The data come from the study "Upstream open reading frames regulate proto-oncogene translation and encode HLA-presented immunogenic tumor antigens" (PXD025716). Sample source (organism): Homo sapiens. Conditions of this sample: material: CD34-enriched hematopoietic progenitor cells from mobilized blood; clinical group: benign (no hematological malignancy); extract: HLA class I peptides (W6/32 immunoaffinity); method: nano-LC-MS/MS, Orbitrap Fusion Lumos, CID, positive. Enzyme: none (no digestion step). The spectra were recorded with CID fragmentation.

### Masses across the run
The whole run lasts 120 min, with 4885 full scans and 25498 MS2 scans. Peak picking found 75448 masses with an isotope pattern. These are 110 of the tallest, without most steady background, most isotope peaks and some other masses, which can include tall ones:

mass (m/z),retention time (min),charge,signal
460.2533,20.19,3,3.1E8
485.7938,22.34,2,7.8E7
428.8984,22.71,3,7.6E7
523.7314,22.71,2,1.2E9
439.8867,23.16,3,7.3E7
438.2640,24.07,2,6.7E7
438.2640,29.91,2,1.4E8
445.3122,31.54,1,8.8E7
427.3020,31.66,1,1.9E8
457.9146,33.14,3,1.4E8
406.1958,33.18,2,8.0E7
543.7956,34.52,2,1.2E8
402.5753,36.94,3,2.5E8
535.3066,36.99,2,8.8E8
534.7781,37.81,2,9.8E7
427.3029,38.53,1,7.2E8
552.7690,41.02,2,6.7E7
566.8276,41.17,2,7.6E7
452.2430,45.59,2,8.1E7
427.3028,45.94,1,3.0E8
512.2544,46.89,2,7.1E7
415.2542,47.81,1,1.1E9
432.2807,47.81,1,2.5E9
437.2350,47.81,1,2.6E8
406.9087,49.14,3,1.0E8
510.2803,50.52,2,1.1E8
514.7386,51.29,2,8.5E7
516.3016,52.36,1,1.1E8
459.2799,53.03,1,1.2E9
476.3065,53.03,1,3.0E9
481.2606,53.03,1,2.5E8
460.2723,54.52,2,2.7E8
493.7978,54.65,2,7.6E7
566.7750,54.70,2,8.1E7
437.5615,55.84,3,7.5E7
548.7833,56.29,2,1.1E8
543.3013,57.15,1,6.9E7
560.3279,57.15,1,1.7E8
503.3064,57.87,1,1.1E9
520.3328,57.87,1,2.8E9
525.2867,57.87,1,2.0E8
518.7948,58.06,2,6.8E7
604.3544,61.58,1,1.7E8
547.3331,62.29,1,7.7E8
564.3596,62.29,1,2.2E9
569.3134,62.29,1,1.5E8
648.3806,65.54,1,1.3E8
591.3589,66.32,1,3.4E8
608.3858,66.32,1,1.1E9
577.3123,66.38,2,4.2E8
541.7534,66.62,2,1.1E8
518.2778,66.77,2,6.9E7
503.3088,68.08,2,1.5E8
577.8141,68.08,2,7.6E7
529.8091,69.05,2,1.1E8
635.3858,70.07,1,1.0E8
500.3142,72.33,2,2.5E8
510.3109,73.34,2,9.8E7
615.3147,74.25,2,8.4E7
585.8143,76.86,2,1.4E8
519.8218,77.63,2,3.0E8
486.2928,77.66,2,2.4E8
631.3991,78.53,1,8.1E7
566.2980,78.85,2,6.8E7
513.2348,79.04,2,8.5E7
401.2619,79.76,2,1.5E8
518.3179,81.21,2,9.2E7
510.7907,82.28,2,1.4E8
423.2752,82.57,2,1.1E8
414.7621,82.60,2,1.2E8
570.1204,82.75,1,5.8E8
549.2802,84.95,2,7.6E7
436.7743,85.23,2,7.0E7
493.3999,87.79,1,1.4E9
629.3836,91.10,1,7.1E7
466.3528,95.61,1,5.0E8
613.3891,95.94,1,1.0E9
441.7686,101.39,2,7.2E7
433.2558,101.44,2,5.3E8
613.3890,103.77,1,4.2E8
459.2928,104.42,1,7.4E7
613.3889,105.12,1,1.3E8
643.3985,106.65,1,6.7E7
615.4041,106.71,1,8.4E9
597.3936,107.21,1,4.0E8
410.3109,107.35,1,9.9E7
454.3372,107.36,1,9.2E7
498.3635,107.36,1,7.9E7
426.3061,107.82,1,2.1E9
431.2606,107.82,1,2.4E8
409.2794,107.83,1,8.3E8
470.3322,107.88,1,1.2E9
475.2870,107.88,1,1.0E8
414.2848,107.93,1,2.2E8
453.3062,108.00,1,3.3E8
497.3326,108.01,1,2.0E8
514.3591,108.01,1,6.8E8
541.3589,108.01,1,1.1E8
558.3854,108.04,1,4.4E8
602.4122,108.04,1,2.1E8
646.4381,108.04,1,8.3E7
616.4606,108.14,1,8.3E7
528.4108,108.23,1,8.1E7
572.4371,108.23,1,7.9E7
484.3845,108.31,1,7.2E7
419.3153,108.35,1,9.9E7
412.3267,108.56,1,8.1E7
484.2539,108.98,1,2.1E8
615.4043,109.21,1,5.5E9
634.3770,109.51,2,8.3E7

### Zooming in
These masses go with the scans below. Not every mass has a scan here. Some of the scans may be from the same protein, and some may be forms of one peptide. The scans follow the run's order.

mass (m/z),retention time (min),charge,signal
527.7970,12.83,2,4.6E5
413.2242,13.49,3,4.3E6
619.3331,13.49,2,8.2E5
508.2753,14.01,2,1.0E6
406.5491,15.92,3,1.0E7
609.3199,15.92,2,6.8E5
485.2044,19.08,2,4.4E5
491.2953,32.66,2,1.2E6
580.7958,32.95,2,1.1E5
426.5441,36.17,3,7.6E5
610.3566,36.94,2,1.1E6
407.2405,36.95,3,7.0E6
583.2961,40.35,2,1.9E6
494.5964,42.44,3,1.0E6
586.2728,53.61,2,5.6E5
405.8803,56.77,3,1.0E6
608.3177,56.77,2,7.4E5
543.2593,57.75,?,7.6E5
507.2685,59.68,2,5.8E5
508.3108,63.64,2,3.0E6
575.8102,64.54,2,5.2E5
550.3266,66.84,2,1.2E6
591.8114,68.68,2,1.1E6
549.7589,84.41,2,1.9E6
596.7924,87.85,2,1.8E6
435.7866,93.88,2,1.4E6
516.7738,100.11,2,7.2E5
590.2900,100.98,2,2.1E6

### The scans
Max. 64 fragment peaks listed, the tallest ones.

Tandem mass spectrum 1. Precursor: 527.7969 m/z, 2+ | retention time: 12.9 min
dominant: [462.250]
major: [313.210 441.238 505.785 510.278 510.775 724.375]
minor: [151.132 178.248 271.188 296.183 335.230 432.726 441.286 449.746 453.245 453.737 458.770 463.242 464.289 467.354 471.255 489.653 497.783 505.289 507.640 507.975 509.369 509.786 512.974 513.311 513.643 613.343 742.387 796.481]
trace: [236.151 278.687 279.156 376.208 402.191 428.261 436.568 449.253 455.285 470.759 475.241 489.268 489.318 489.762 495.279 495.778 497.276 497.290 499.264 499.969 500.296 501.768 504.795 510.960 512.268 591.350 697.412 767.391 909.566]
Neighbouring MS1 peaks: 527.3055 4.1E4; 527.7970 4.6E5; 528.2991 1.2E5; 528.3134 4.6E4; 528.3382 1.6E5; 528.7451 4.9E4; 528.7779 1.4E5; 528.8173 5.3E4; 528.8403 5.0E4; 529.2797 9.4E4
Putative peptide: RREPGGNRL 99%
Protein: Fatty acid synthase (FASN, P49327)
Peaks accounted for: 296.183 [b2-NH3+], 313.210 [b2+], 449.746 [y8++], 453.245 [b8-H2O++], 453.737 [b8-NH3++], 462.250 [b8++], 499.264 [y5-NH3+], 613.343 [y6+], 724.375 [y7-H2O+], 742.387 [y7+], 767.391 [b7+]

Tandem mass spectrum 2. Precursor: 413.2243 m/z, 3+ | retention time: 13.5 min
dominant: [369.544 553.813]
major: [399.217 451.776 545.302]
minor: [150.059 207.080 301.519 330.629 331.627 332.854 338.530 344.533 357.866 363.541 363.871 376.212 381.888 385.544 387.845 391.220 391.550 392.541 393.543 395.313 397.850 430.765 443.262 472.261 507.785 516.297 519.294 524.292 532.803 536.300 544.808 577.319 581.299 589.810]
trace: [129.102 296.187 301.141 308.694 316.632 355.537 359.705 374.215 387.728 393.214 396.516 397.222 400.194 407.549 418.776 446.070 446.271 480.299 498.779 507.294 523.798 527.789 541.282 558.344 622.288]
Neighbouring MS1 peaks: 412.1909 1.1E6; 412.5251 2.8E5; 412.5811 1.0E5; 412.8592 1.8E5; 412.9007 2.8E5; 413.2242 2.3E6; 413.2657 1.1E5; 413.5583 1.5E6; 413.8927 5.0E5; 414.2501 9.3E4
Putative peptide: RRFRASKEGM 99%
Protein: 5'-3' exoribonuclease 2 (XRN2, Q9H0D6)
Peaks accounted for: 150.059 [y1+], 207.080 [y2+], 296.187 [b2-NH3+], 308.694 [b4++], 387.728 [b6++], 407.549 [precursor-NH3+++], 443.262 [b7-NH3++], 451.776 [b7++], 507.294 [b8-H2O++], 507.785 [b8-NH3++], 516.297 [b8++], 536.300 [b9-NH3++], 541.282 [y9++], 544.808 [b9++], 622.288 [y6+]

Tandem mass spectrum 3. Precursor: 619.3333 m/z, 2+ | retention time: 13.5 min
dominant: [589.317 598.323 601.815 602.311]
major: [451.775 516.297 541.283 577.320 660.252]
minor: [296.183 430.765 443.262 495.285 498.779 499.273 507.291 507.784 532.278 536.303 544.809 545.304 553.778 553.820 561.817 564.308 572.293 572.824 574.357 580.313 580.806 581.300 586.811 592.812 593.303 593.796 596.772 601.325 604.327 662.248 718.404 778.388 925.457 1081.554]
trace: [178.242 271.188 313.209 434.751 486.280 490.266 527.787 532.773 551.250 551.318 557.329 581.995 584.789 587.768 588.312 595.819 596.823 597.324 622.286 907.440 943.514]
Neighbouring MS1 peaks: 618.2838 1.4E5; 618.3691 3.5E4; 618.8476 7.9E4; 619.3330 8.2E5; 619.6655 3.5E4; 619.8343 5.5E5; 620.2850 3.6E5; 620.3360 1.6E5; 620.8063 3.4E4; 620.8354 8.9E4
Same neutral mass as scan 2, in a different charge state and at about the same time. Shared peaks include scan 2's b7++, b8++, b9++, y6+ and y9++.
Putative peptide: RRFRASKEGM 99%
Protein: 5'-3' exoribonuclease 2 (XRN2, Q9H0D6)
Peaks accounted for: 296.183 [b2-NH3+], 313.209 [b2+], 443.262 [b7-NH3++], 451.775 [b7++], 507.291 [b8-H2O++], 507.784 [b8-NH3++], 516.297 [b8++], 532.278 [y9-H2O++], 532.773 [y9-NH3++], 541.283 [y9++], 544.809 [b9++], 551.250 [y5+], 622.286 [y6+], 778.388 [y7+], 907.440 [y8-H2O+], 925.457 [y8+], 1081.554 [y9+]

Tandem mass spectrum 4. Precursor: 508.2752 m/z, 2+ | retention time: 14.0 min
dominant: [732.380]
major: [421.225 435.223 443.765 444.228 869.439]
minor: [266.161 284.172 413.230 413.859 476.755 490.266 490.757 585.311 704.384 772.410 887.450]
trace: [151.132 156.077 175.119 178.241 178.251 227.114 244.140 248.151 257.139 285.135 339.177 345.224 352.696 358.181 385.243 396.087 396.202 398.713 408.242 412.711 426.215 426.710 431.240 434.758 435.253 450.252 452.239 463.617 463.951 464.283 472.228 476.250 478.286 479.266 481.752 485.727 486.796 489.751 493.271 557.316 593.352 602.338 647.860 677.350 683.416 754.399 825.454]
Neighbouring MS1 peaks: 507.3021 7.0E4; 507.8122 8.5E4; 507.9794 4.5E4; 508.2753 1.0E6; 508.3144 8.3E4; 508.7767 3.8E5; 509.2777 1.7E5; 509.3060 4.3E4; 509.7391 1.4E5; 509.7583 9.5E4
Putative peptide: SRGGNIFHK 99%
Protein: Intercellular adhesion molecule 2 (ICAM2, P13598)
Peaks accounted for: 227.114 [b2-NH3+], 244.140 [b2+], 257.139 [internal FH-CO], 266.161 [y2-H2O+], 284.172 [y2+], 285.135 [internal FH], 358.181 [b4+], 413.230 [y3-H2O+], 426.215 [b8-H2O++], 426.710 [b8-NH3++], 431.240 [y3+], 435.223 [b8++], 444.228 [a5+], 472.228 [b5+], 557.316 [a6+], 585.311 [b6+], 704.384 [a7+], 732.380 [b7+], 772.410 [y7+], 869.439 [b8+]

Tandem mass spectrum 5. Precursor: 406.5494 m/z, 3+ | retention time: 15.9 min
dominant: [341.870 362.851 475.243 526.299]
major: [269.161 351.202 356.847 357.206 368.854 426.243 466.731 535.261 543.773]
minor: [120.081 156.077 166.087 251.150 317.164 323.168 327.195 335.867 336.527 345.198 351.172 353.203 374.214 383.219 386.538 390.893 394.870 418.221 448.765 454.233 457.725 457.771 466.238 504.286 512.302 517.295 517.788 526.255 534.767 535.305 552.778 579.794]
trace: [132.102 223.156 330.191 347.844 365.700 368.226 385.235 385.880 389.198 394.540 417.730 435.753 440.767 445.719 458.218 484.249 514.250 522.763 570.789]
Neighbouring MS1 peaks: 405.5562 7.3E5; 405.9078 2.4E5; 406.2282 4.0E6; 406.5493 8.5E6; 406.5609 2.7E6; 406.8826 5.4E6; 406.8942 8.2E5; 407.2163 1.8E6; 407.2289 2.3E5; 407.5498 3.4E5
Putative peptide: RRFMRSDHL 99%
Protein: Krueppel-like factor 10 (KLF10, Q13118) (or a close relative)
Peaks accounted for: 120.081 [immonium F], 132.102 [y1+], 251.150 [y2-H2O+], 269.161 [y2+], 365.700 [b5-NH3++], 374.214 [b5++], 417.730 [b6++], 466.238 [b7-H2O++], 466.731 [b7-NH3++], 475.243 [b7++], 534.767 [b8-H2O++], 535.261 [b8-NH3++], 543.773 [b8++]

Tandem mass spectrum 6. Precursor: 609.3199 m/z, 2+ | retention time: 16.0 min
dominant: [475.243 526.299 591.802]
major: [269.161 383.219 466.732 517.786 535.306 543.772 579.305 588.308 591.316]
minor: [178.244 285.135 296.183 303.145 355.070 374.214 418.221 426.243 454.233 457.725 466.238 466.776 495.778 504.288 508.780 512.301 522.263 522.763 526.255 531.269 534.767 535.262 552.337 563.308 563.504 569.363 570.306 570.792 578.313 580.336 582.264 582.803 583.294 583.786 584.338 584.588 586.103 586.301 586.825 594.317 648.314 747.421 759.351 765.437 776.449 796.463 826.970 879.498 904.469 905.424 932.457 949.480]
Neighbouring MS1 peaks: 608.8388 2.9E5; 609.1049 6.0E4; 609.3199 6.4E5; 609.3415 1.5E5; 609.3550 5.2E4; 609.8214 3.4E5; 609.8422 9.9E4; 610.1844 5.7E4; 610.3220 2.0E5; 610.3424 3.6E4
The same neutral mass as scan 5, at another charge and at about the same time. Recurring here: scan 5's b5++, b7++, b8++ and y2+.
Putative peptide: RRFMRSDHL 99%
Protein: Krueppel-like factor 10 (KLF10, Q13118) (or a close relative)
Peaks accounted for: 269.161 [y2+], 296.183 [b2-NH3+], 374.214 [b5++], 466.238 [b7-H2O++], 466.732 [b7-NH3++], 475.243 [b7++], 522.263 [y8-H2O++], 522.763 [y8-H2O++ 13C], 531.269 [y8++], 534.767 [b8-H2O++], 535.262 [b8-NH3++], 543.772 [b8++], 591.316 [b4+], 747.421 [b5+], 905.424 [y7+], 932.457 [b7-NH3+], 949.480 [b7+]

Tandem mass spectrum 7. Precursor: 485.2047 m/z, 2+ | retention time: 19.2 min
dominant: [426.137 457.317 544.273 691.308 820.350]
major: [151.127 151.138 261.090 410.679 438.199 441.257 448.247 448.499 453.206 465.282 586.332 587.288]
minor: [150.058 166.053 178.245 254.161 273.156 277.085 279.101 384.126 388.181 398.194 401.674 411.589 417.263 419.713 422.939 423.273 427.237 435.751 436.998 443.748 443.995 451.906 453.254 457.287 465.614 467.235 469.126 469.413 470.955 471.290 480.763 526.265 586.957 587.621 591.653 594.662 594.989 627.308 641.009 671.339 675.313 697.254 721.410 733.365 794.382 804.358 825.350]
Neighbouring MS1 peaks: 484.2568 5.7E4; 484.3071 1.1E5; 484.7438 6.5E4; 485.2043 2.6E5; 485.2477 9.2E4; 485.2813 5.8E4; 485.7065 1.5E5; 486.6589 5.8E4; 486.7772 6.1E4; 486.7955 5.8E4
Putative peptide: SGKDGVM[+15.9949]EM 99%
Protein: Solute carrier family 2, facilitated glucose transporter member 3 (SLC2A3, P11169)
Peaks accounted for: 150.058 [y1+], 261.090 [y2-H2O+], 273.156 [b3+], 279.101 [y2+], 388.181 [b4+], 401.674 [b8-H2O++], 410.679 [b8++], 426.137 [y3+], 453.206 [precursor-CH4SO++], 526.265 [b6-H2O+], 544.273 [b6+], 627.308 [b7-CH4SO+], 691.308 [b7+], 697.254 [y6+], 820.350 [b8+], 825.350 [y7+]

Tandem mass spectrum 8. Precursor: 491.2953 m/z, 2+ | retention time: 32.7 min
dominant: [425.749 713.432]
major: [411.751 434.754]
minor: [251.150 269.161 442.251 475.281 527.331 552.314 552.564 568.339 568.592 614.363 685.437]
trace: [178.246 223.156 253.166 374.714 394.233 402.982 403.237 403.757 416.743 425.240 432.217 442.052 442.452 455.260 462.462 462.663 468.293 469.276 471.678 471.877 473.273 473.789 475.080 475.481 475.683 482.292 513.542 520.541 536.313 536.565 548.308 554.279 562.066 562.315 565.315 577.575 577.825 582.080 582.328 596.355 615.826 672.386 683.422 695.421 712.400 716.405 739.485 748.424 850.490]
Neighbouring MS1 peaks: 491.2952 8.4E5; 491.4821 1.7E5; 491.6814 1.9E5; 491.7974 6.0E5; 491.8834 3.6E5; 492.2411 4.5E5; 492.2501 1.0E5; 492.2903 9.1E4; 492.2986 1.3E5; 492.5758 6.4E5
Putative peptide: IRSAVSVHL 99%
Protein: ATP synthase peripheral stalk subunit F6, mitochondrial (ATP5PF, P18859)
Peaks accounted for: 251.150 [y2-H2O+], 253.166 [b2-NH3+], 269.161 [y2+], 416.743 [b8-H2O++], 425.749 [b8++], 434.754 [y8++], 455.260 [y4+], 482.292 [precursor-H2O++], 527.331 [b5+], 596.355 [b6-H2O+], 614.363 [b6+], 685.437 [a7+], 695.421 [b7-H2O+], 712.400 [y7+], 713.432 [b7+], 850.490 [b8+]

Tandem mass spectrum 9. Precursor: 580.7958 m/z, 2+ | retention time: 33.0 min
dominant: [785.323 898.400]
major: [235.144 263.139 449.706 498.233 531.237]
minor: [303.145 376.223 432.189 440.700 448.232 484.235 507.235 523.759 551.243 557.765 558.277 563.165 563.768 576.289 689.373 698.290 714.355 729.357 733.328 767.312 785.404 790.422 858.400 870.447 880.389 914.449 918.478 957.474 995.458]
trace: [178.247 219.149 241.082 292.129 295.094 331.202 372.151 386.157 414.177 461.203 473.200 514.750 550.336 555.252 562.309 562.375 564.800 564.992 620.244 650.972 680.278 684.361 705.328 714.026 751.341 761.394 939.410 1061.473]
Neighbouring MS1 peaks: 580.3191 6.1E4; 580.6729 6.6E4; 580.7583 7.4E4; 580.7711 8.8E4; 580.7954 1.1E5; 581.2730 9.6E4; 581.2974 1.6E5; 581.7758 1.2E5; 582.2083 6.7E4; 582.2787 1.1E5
Putative peptide: VFETGARHPF 90%
Protein: Isocitrate dehydrogenase [NAD] subunit beta, mitochondrial (IDH3B, O43837)
Peaks accounted for: 219.149 [a2+], 263.139 [y2+], 684.361 [y6+], 761.394 [b7+], 785.404 [y7+], 914.449 [y8+]
Probable co-eluting peptide: VYISEHEHF/2 at m/z 580.77, with 303.145 [y2+], 376.223 [b3+], 432.189 [y3+], 698.290 [y5+], 729.357 [b6+], 785.323 [y6+], 858.400 [b7+], 898.400 [y7+], 995.458 [b8+], 1061.473 [y8+]

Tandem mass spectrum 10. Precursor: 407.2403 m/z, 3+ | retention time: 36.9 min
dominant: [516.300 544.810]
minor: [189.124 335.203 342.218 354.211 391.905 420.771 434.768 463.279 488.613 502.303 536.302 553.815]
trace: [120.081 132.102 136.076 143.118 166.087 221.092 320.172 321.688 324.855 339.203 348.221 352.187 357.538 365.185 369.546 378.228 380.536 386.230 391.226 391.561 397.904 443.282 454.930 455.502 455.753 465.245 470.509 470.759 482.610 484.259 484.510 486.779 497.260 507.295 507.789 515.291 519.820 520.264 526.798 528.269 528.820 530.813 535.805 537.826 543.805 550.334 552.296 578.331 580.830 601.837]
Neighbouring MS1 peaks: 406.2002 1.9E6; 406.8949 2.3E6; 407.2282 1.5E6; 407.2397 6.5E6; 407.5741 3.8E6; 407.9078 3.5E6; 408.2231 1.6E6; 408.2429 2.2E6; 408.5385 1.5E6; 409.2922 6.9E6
Putative peptide: RRWKAGLYGL 90%
Protein: Fatty acid synthase (FASN, P49327)
Peaks accounted for: 132.102 [y1+], 136.076 [immonium Y], 189.124 [y2+], 221.092 [internal YG], 352.187 [y3+], 378.228 [b6++], 434.768 [b7++], 507.295 [b8-H2O++], 507.789 [b8-NH3++], 516.300 [b8++], 535.805 [b9-H2O++], 536.302 [b9-NH3++], 544.810 [b9++]

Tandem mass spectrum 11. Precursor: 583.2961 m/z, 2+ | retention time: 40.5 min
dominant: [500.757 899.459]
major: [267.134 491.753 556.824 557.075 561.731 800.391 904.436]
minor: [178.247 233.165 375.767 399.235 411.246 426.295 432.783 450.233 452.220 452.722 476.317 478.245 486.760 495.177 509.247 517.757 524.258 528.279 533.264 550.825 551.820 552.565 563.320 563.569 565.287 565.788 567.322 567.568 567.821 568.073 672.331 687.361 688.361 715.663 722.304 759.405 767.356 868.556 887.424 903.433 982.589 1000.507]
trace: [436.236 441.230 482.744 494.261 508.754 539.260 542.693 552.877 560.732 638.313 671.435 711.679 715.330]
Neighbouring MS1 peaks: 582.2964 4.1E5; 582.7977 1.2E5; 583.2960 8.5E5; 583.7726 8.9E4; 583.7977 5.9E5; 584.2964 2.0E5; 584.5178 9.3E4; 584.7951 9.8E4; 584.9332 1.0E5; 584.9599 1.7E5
Putative peptide: REIEGSQVTF 99%
Protein: Di-N-acetylchitobiase (CTBS, Q01459)
Peaks accounted for: 267.134 [y2+], 399.235 [b3+], 441.230 [b8-H2O++], 450.233 [b8++], 491.753 [b9-H2O++], 494.261 [y4+], 500.757 [b9++], 528.279 [b4+], 638.313 [y6+], 672.331 [b6+], 767.356 [y7+], 800.391 [b7+], 899.459 [b8+], 1000.507 [b9+]

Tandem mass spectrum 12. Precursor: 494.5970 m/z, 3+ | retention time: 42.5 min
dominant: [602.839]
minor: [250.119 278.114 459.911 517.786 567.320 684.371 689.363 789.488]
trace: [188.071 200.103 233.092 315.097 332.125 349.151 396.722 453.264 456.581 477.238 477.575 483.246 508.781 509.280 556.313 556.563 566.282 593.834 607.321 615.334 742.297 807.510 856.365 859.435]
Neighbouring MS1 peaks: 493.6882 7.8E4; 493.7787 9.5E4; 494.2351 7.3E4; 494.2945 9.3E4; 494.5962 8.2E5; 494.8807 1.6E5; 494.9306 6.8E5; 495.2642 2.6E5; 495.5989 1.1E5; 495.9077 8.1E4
Putative peptide: NYAVELGKNQAKF 98%
Protein: Plastin-2 (LCP1, P13796)
Peaks accounted for: 200.103 [internal QA], 250.119 [a2+], 278.114 [b2+], 332.125 [b3-NH3+], 349.151 [b3+], 396.722 [y7++], 453.264 [y8++], 456.581 [y12+++], 508.781 [y9-H2O++], 509.280 [y9-H2O++ 13C], 517.786 [y9++], 567.320 [y10++], 593.834 [y11-H2O++], 602.839 [y11++], 607.321 [y5+], 684.371 [y12++]

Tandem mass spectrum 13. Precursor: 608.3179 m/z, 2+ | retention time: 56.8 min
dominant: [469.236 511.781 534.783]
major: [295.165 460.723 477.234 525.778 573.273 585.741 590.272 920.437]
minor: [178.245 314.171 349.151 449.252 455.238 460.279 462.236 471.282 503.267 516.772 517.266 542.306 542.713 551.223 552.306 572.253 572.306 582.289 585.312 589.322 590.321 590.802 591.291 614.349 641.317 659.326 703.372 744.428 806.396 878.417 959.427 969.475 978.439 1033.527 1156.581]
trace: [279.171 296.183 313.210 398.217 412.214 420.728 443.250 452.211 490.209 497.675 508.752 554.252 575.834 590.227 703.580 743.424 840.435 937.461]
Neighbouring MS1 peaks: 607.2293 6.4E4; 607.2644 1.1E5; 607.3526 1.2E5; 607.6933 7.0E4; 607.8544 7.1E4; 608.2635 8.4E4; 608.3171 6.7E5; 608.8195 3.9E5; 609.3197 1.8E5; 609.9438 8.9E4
Putative peptide: RRFESFNLF 99%
Protein: Calmodulin-lysine N-methyltransferase (CAMKMT, Q7Z624)
Peaks accounted for: 279.171 [y2+], 295.165 [b4++], 296.183 [b2-NH3+], 313.210 [b2+], 349.151 [internal SFN], 412.214 [b6++], 443.250 [b3-NH3+], 460.279 [b3+], 460.723 [b7-NH3++], 462.236 [internal SFNL], 469.236 [b7++], 516.772 [b8-H2O++], 517.266 [b8-NH3++], 525.778 [b8++], 589.322 [b4+], 659.326 [b5-NH3+], 806.396 [b6-NH3+], 920.437 [b7-NH3+], 937.461 [b7+], 1033.527 [b8-NH3+]

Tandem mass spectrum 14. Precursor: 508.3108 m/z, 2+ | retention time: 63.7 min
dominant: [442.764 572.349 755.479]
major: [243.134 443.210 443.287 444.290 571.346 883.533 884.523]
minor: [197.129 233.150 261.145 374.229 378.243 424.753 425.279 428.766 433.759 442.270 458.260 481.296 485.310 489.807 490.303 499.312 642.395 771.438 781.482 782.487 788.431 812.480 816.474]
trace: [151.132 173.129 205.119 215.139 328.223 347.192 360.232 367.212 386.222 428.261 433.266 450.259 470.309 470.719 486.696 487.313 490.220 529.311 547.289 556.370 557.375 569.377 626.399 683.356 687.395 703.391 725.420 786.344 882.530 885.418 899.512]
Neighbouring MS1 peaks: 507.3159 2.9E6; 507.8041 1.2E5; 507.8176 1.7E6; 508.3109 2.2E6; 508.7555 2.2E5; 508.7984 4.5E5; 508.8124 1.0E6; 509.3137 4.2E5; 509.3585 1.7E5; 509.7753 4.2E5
Putative peptide: GRLTTLIEL 99%
Protein: Signal transducer and activator of transcription 2 (STAT2, P52630)
Peaks accounted for: 197.129 [internal LT-H2O], 215.139 [internal LT], 243.134 [y2-H2O+], 261.145 [y2+], 328.223 [internal TLI], 374.229 [y3+], 378.243 [b7++], 428.261 [b4+], 433.759 [b8-H2O++], 442.764 [b8++], 487.313 [y4+], 499.312 [precursor-H2O++], 529.311 [b5+], 642.395 [b6+], 755.479 [b7+], 884.523 [b8+]
Probable co-eluting peptide: KLSEIPLTL/2 at m/z 507.32, with 233.150 [y2+], 443.287 [y4+], 458.260 [b4+], 556.370 [y5+], 571.346 [b5+], 781.482 [b7+], 882.530 [b8+]

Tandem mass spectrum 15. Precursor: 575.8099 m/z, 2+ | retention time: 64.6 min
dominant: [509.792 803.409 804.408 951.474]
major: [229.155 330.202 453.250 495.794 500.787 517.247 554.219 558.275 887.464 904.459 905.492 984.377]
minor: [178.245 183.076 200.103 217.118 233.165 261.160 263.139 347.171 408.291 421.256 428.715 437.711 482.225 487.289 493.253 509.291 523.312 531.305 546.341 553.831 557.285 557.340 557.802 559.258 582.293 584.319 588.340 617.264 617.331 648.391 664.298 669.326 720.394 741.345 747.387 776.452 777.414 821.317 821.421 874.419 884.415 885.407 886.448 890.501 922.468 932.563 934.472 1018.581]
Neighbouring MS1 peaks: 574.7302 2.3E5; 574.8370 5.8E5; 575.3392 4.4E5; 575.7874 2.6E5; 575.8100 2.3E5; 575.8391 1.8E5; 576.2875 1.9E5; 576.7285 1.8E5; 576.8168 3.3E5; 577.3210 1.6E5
Putative peptide: EYTKLWTPL 85%; or something unlisted 15%
Protein: Exportin-2 (CSE1L, P55060)
Peaks accounted for: 229.155 [y2+], 330.202 [y3+], 617.331 [b5-H2O+], 803.409 [b6-H2O+], 804.408 [b6-NH3+], 821.421 [b6+], 904.459 [b7-H2O+], 922.468 [b7+]

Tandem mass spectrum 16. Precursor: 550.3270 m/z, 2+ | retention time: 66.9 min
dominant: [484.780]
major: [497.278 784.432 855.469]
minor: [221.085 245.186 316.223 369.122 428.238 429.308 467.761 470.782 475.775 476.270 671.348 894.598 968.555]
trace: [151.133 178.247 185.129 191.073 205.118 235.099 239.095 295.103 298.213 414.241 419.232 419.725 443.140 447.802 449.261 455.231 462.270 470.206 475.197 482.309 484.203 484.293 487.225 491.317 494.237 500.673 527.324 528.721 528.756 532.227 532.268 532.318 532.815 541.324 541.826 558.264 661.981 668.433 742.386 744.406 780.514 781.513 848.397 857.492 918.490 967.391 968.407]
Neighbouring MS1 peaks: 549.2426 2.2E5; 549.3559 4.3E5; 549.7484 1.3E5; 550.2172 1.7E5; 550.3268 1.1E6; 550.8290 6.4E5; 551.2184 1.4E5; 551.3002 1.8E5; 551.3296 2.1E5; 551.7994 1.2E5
Putative peptide: SRNEALIALL 99%
Protein: Plastin-2 (LCP1, P13796) (or a close relative)
Peaks accounted for: 185.129 [internal AL], 245.186 [y2+], 298.213 [y3-H2O+], 316.223 [y3+], 419.232 [b8-H2O++], 419.725 [b8-NH3++], 428.238 [b8++], 429.308 [y4+], 475.775 [b9-H2O++], 476.270 [b9-NH3++], 484.780 [b9++], 487.225 [b4+], 541.324 [precursor-H2O++], 541.826 [precursor-H2O++ 13C], 558.264 [b5+], 671.348 [b6+], 784.432 [b7+], 855.469 [b8+], 968.555 [b9+]

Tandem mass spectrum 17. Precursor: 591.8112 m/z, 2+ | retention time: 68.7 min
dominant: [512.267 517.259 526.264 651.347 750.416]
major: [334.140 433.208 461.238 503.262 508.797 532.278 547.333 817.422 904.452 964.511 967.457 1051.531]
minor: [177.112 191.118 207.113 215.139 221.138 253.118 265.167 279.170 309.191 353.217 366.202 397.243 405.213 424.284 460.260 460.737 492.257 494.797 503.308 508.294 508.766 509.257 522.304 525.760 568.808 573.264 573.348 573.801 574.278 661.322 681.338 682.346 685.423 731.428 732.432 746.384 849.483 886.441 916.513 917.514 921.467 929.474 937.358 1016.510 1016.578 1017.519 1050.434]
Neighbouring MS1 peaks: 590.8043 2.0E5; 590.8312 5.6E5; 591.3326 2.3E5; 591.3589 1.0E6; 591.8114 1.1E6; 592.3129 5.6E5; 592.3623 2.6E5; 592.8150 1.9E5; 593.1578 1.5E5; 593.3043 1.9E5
Putative peptide: AFDVVERSFL 99%
Protein: TGF-beta-activated kinase 1 and MAP3K7-binding protein 1 (TAB1, Q15750)
Peaks accounted for: 191.118 [a2+], 279.170 [y2+], 334.140 [b3+], 366.202 [y3+], 405.213 [a4+], 433.208 [b4+], 461.238 [internal FDVV], 517.259 [b9-H2O++], 522.304 [y4+], 526.264 [b9++], 532.278 [b5+], 651.347 [y5+], 661.322 [b6+], 750.416 [y6+], 817.422 [b7+], 849.483 [y7+], 886.441 [b8-H2O+], 904.452 [b8+], 964.511 [y8+], 1051.531 [b9+]

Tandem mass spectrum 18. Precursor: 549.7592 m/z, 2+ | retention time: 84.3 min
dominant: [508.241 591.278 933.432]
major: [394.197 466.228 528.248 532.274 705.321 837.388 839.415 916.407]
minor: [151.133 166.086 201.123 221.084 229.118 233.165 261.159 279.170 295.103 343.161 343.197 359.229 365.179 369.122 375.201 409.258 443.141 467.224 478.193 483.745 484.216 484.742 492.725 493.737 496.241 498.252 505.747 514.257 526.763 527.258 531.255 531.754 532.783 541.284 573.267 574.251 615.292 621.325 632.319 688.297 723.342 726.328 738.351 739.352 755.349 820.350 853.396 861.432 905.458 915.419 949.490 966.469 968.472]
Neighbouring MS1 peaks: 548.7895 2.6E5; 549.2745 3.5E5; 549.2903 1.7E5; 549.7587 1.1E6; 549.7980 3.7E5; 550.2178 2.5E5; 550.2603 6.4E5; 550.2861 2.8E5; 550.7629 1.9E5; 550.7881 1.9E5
Putative peptide: SFNELNDLF 99%
Protein: Plastin-2 (LCP1, P13796)
Peaks accounted for: 166.086 [y1+], 201.123 [internal DL-CO], 229.118 [internal DL], 261.159 [y2-H2O+], 279.170 [y2+], 343.161 [internal LND], 394.197 [y3+], 478.193 [b4+], 508.241 [y4+], 573.267 [b5-H2O+], 574.251 [b5-NH3+], 591.278 [b5+], 621.325 [y5+], 688.297 [b6-NH3+], 705.321 [b6+], 820.350 [b7+], 915.419 [b8-H2O+], 916.407 [b8-NH3+], 933.432 [b8+]

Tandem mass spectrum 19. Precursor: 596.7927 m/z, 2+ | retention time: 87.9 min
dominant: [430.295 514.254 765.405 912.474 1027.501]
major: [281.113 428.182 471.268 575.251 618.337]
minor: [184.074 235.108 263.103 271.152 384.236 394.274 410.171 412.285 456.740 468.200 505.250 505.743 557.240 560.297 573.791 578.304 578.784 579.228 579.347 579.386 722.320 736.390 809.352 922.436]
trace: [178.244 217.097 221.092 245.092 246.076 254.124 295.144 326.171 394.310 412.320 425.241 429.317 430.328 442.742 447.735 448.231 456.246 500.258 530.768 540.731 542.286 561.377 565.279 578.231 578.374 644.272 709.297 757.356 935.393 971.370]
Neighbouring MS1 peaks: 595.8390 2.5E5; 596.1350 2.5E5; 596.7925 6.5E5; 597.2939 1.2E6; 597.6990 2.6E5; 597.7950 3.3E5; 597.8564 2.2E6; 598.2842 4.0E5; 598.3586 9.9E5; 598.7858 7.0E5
Putative peptide: NRLSFFFDF 99%
Protein: Fatty acid synthase (FASN, P49327)
Peaks accounted for: 217.097 [internal SF-H2O], 235.108 [internal SF], 254.124 [b2-NH3+], 263.103 [y2-H2O+], 271.152 [b2+], 281.113 [y2+], 295.144 [internal FF], 384.236 [b3+], 410.171 [y3-H2O+], 428.182 [y3+], 447.735 [b7-H2O++], 448.231 [b7-NH3++], 456.740 [b7++], 471.268 [b4+], 505.250 [b8-H2O++], 505.743 [b8-NH3++], 514.254 [b8++], 530.768 [y8-H2O++], 557.240 [y4-H2O+], 575.251 [y4+], 618.337 [b5+], 722.320 [y5+], 765.405 [b6+], 809.352 [y6+], 912.474 [b7+], 922.436 [y7+], 1027.501 [b8+]

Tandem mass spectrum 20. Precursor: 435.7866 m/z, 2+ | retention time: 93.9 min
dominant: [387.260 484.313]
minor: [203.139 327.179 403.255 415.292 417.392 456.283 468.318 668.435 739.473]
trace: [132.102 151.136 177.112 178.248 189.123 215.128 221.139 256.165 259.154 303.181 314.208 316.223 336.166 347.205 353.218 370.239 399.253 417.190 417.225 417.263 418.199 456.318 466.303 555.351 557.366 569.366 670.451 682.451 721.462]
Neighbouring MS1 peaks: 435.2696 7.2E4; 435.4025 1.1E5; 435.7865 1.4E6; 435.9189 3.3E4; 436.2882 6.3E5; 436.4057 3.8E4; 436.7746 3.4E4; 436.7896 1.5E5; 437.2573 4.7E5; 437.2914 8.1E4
Putative peptide: SLIGIAIAL 99%
Protein: Y+L amino acid transporter 1 (SLC7A7, Q9UM01)
Peaks accounted for: 132.102 [y1+], 203.139 [y2+], 256.165 [internal AIA], 314.208 [b3+], 316.223 [y3+], 353.218 [b4-H2O+], 387.260 [y4+], 456.318 [a5+], 466.303 [b5-H2O+], 484.313 [b5+], 555.351 [b6+], 557.366 [y6+], 668.435 [b7+], 670.451 [y7+], 721.462 [b8-H2O+], 739.473 [b8+]

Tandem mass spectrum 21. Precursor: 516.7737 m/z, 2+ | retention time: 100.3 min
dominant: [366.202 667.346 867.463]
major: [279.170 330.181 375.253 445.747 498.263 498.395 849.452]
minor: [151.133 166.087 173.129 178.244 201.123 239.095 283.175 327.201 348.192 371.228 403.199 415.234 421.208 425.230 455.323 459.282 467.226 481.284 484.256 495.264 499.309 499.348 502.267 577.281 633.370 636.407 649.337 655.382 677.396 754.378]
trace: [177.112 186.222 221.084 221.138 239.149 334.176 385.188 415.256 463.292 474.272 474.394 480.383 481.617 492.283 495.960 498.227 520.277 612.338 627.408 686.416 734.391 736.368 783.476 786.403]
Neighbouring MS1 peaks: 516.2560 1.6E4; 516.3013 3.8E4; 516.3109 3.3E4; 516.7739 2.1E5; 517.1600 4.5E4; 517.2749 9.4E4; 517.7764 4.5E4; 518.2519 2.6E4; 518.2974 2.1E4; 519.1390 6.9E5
Putative peptide: FVSSVFSLF 99%
Protein: Protein-L-histidine N-pros-methyltransferase (METTL9, Q9H1A3)
Peaks accounted for: 166.087 [y1+], 173.129 [internal SL-CO], 201.123 [internal SL], 279.170 [y2+], 334.176 [b3+], 348.192 [y3-H2O+], 366.202 [y3+], 403.199 [b4-H2O+], 421.208 [b4+], 492.283 [a5+], 495.264 [y4-H2O+], 502.267 [b5-H2O+], 520.277 [b5+], 612.338 [y5+], 649.337 [b6-H2O+], 667.346 [b6+], 736.368 [b7-H2O+], 754.378 [b7+], 786.403 [y7+], 849.452 [b8-H2O+], 867.463 [b8+]

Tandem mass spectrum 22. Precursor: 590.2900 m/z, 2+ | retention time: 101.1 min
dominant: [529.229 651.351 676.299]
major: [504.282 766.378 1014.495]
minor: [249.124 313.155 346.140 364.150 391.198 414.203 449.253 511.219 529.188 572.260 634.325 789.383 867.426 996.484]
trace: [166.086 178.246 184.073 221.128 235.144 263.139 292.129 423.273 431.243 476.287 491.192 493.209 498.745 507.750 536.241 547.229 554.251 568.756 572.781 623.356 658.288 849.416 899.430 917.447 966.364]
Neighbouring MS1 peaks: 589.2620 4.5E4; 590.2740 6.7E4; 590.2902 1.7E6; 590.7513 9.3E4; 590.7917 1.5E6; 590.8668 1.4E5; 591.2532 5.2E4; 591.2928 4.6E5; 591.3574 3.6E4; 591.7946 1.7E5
Putative peptide: VYQIFDTFF 99%
Protein: DNA (cytosine-5)-methyltransferase 1 (DNMT1, P26358)
Peaks accounted for: 166.086 [y1+], 221.128 [internal TF-CO], 235.144 [a2+], 249.124 [internal TF], 263.139 [b2+], 292.129 [internal YQ], 313.155 [y2+], 346.140 [internal FDT-H2O], 364.150 [internal FDT], 391.198 [b3+], 414.203 [y3+], 476.287 [a4+], 504.282 [b4+], 511.219 [y4-H2O+], 529.229 [y4+], 623.356 [a5+], 634.325 [b5-NH3+], 651.351 [b5+], 658.288 [y5-H2O+], 676.299 [y5+], 766.378 [b6+], 789.383 [y6+], 849.416 [b7-H2O+], 867.426 [b7+], 899.430 [y7-H2O+], 917.447 [y7+], 996.484 [b8-H2O+], 1014.495 [b8+]

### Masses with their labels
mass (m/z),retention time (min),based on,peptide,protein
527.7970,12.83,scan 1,RREPGGNRL,FASN
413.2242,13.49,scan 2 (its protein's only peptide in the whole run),RRFRASKEGM,XRN2 (rests on one peptide)
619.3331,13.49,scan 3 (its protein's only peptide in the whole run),RRFRASKEGM,XRN2 (rests on one peptide)
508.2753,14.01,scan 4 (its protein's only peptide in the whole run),SRGGNIFHK,ICAM2 (rests on one peptide)
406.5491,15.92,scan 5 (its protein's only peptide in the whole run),RRFMRSDHL,KLF10 (or a close relative) (rests on one peptide)
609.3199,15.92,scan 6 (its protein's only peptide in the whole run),RRFMRSDHL,KLF10 (or a close relative) (rests on one peptide)
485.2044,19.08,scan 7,SGKDGVM[+15.9949]EM,SLC2A3
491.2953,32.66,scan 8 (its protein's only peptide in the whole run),IRSAVSVHL,ATP5PF (rests on one peptide)
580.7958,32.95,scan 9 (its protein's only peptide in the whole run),VFETGARHPF,IDH3B (rests on one peptide)
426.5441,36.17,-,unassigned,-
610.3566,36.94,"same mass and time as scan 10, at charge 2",RRWKAGLYGL,FASN
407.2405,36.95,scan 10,RRWKAGLYGL,FASN
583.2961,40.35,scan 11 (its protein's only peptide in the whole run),REIEGSQVTF,CTBS (rests on one peptide)
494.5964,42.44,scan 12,NYAVELGKNQAKF,LCP1
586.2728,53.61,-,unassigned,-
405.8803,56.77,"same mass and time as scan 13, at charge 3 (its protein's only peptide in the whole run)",RRFESFNLF,CAMKMT (rests on one peptide)
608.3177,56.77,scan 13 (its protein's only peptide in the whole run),RRFESFNLF,CAMKMT (rests on one peptide)
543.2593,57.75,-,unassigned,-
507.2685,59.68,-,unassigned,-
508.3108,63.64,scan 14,GRLTTLIEL,STAT2
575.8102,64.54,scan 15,EYTKLWTPL,CSE1L
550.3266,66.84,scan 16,SRNEALIALL,LCP1 (or a close relative)
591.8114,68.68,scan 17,AFDVVERSFL,TAB1
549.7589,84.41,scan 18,SFNELNDLF,LCP1
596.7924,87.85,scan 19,NRLSFFFDF,FASN
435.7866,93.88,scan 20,SLIGIAIAL,SLC7A7
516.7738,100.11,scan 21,FVSSVFSLF,METTL9
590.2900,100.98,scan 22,VYQIFDTFF,DNMT1

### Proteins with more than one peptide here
- Scans 1, 10 and 19: 3 peptides of Fatty acid synthase (FASN, P49327). These scans cover residues 38-47, 142-150 and 1461-1469 of its 2511 residues.
- Scans 12, 16 and 18: 3 peptides of Plastin-2 (LCP1, P13796). These scans cover residues 30-38, 243-252 and 461-473 of its 627 residues. 1 of the peptides could also come from a close relative.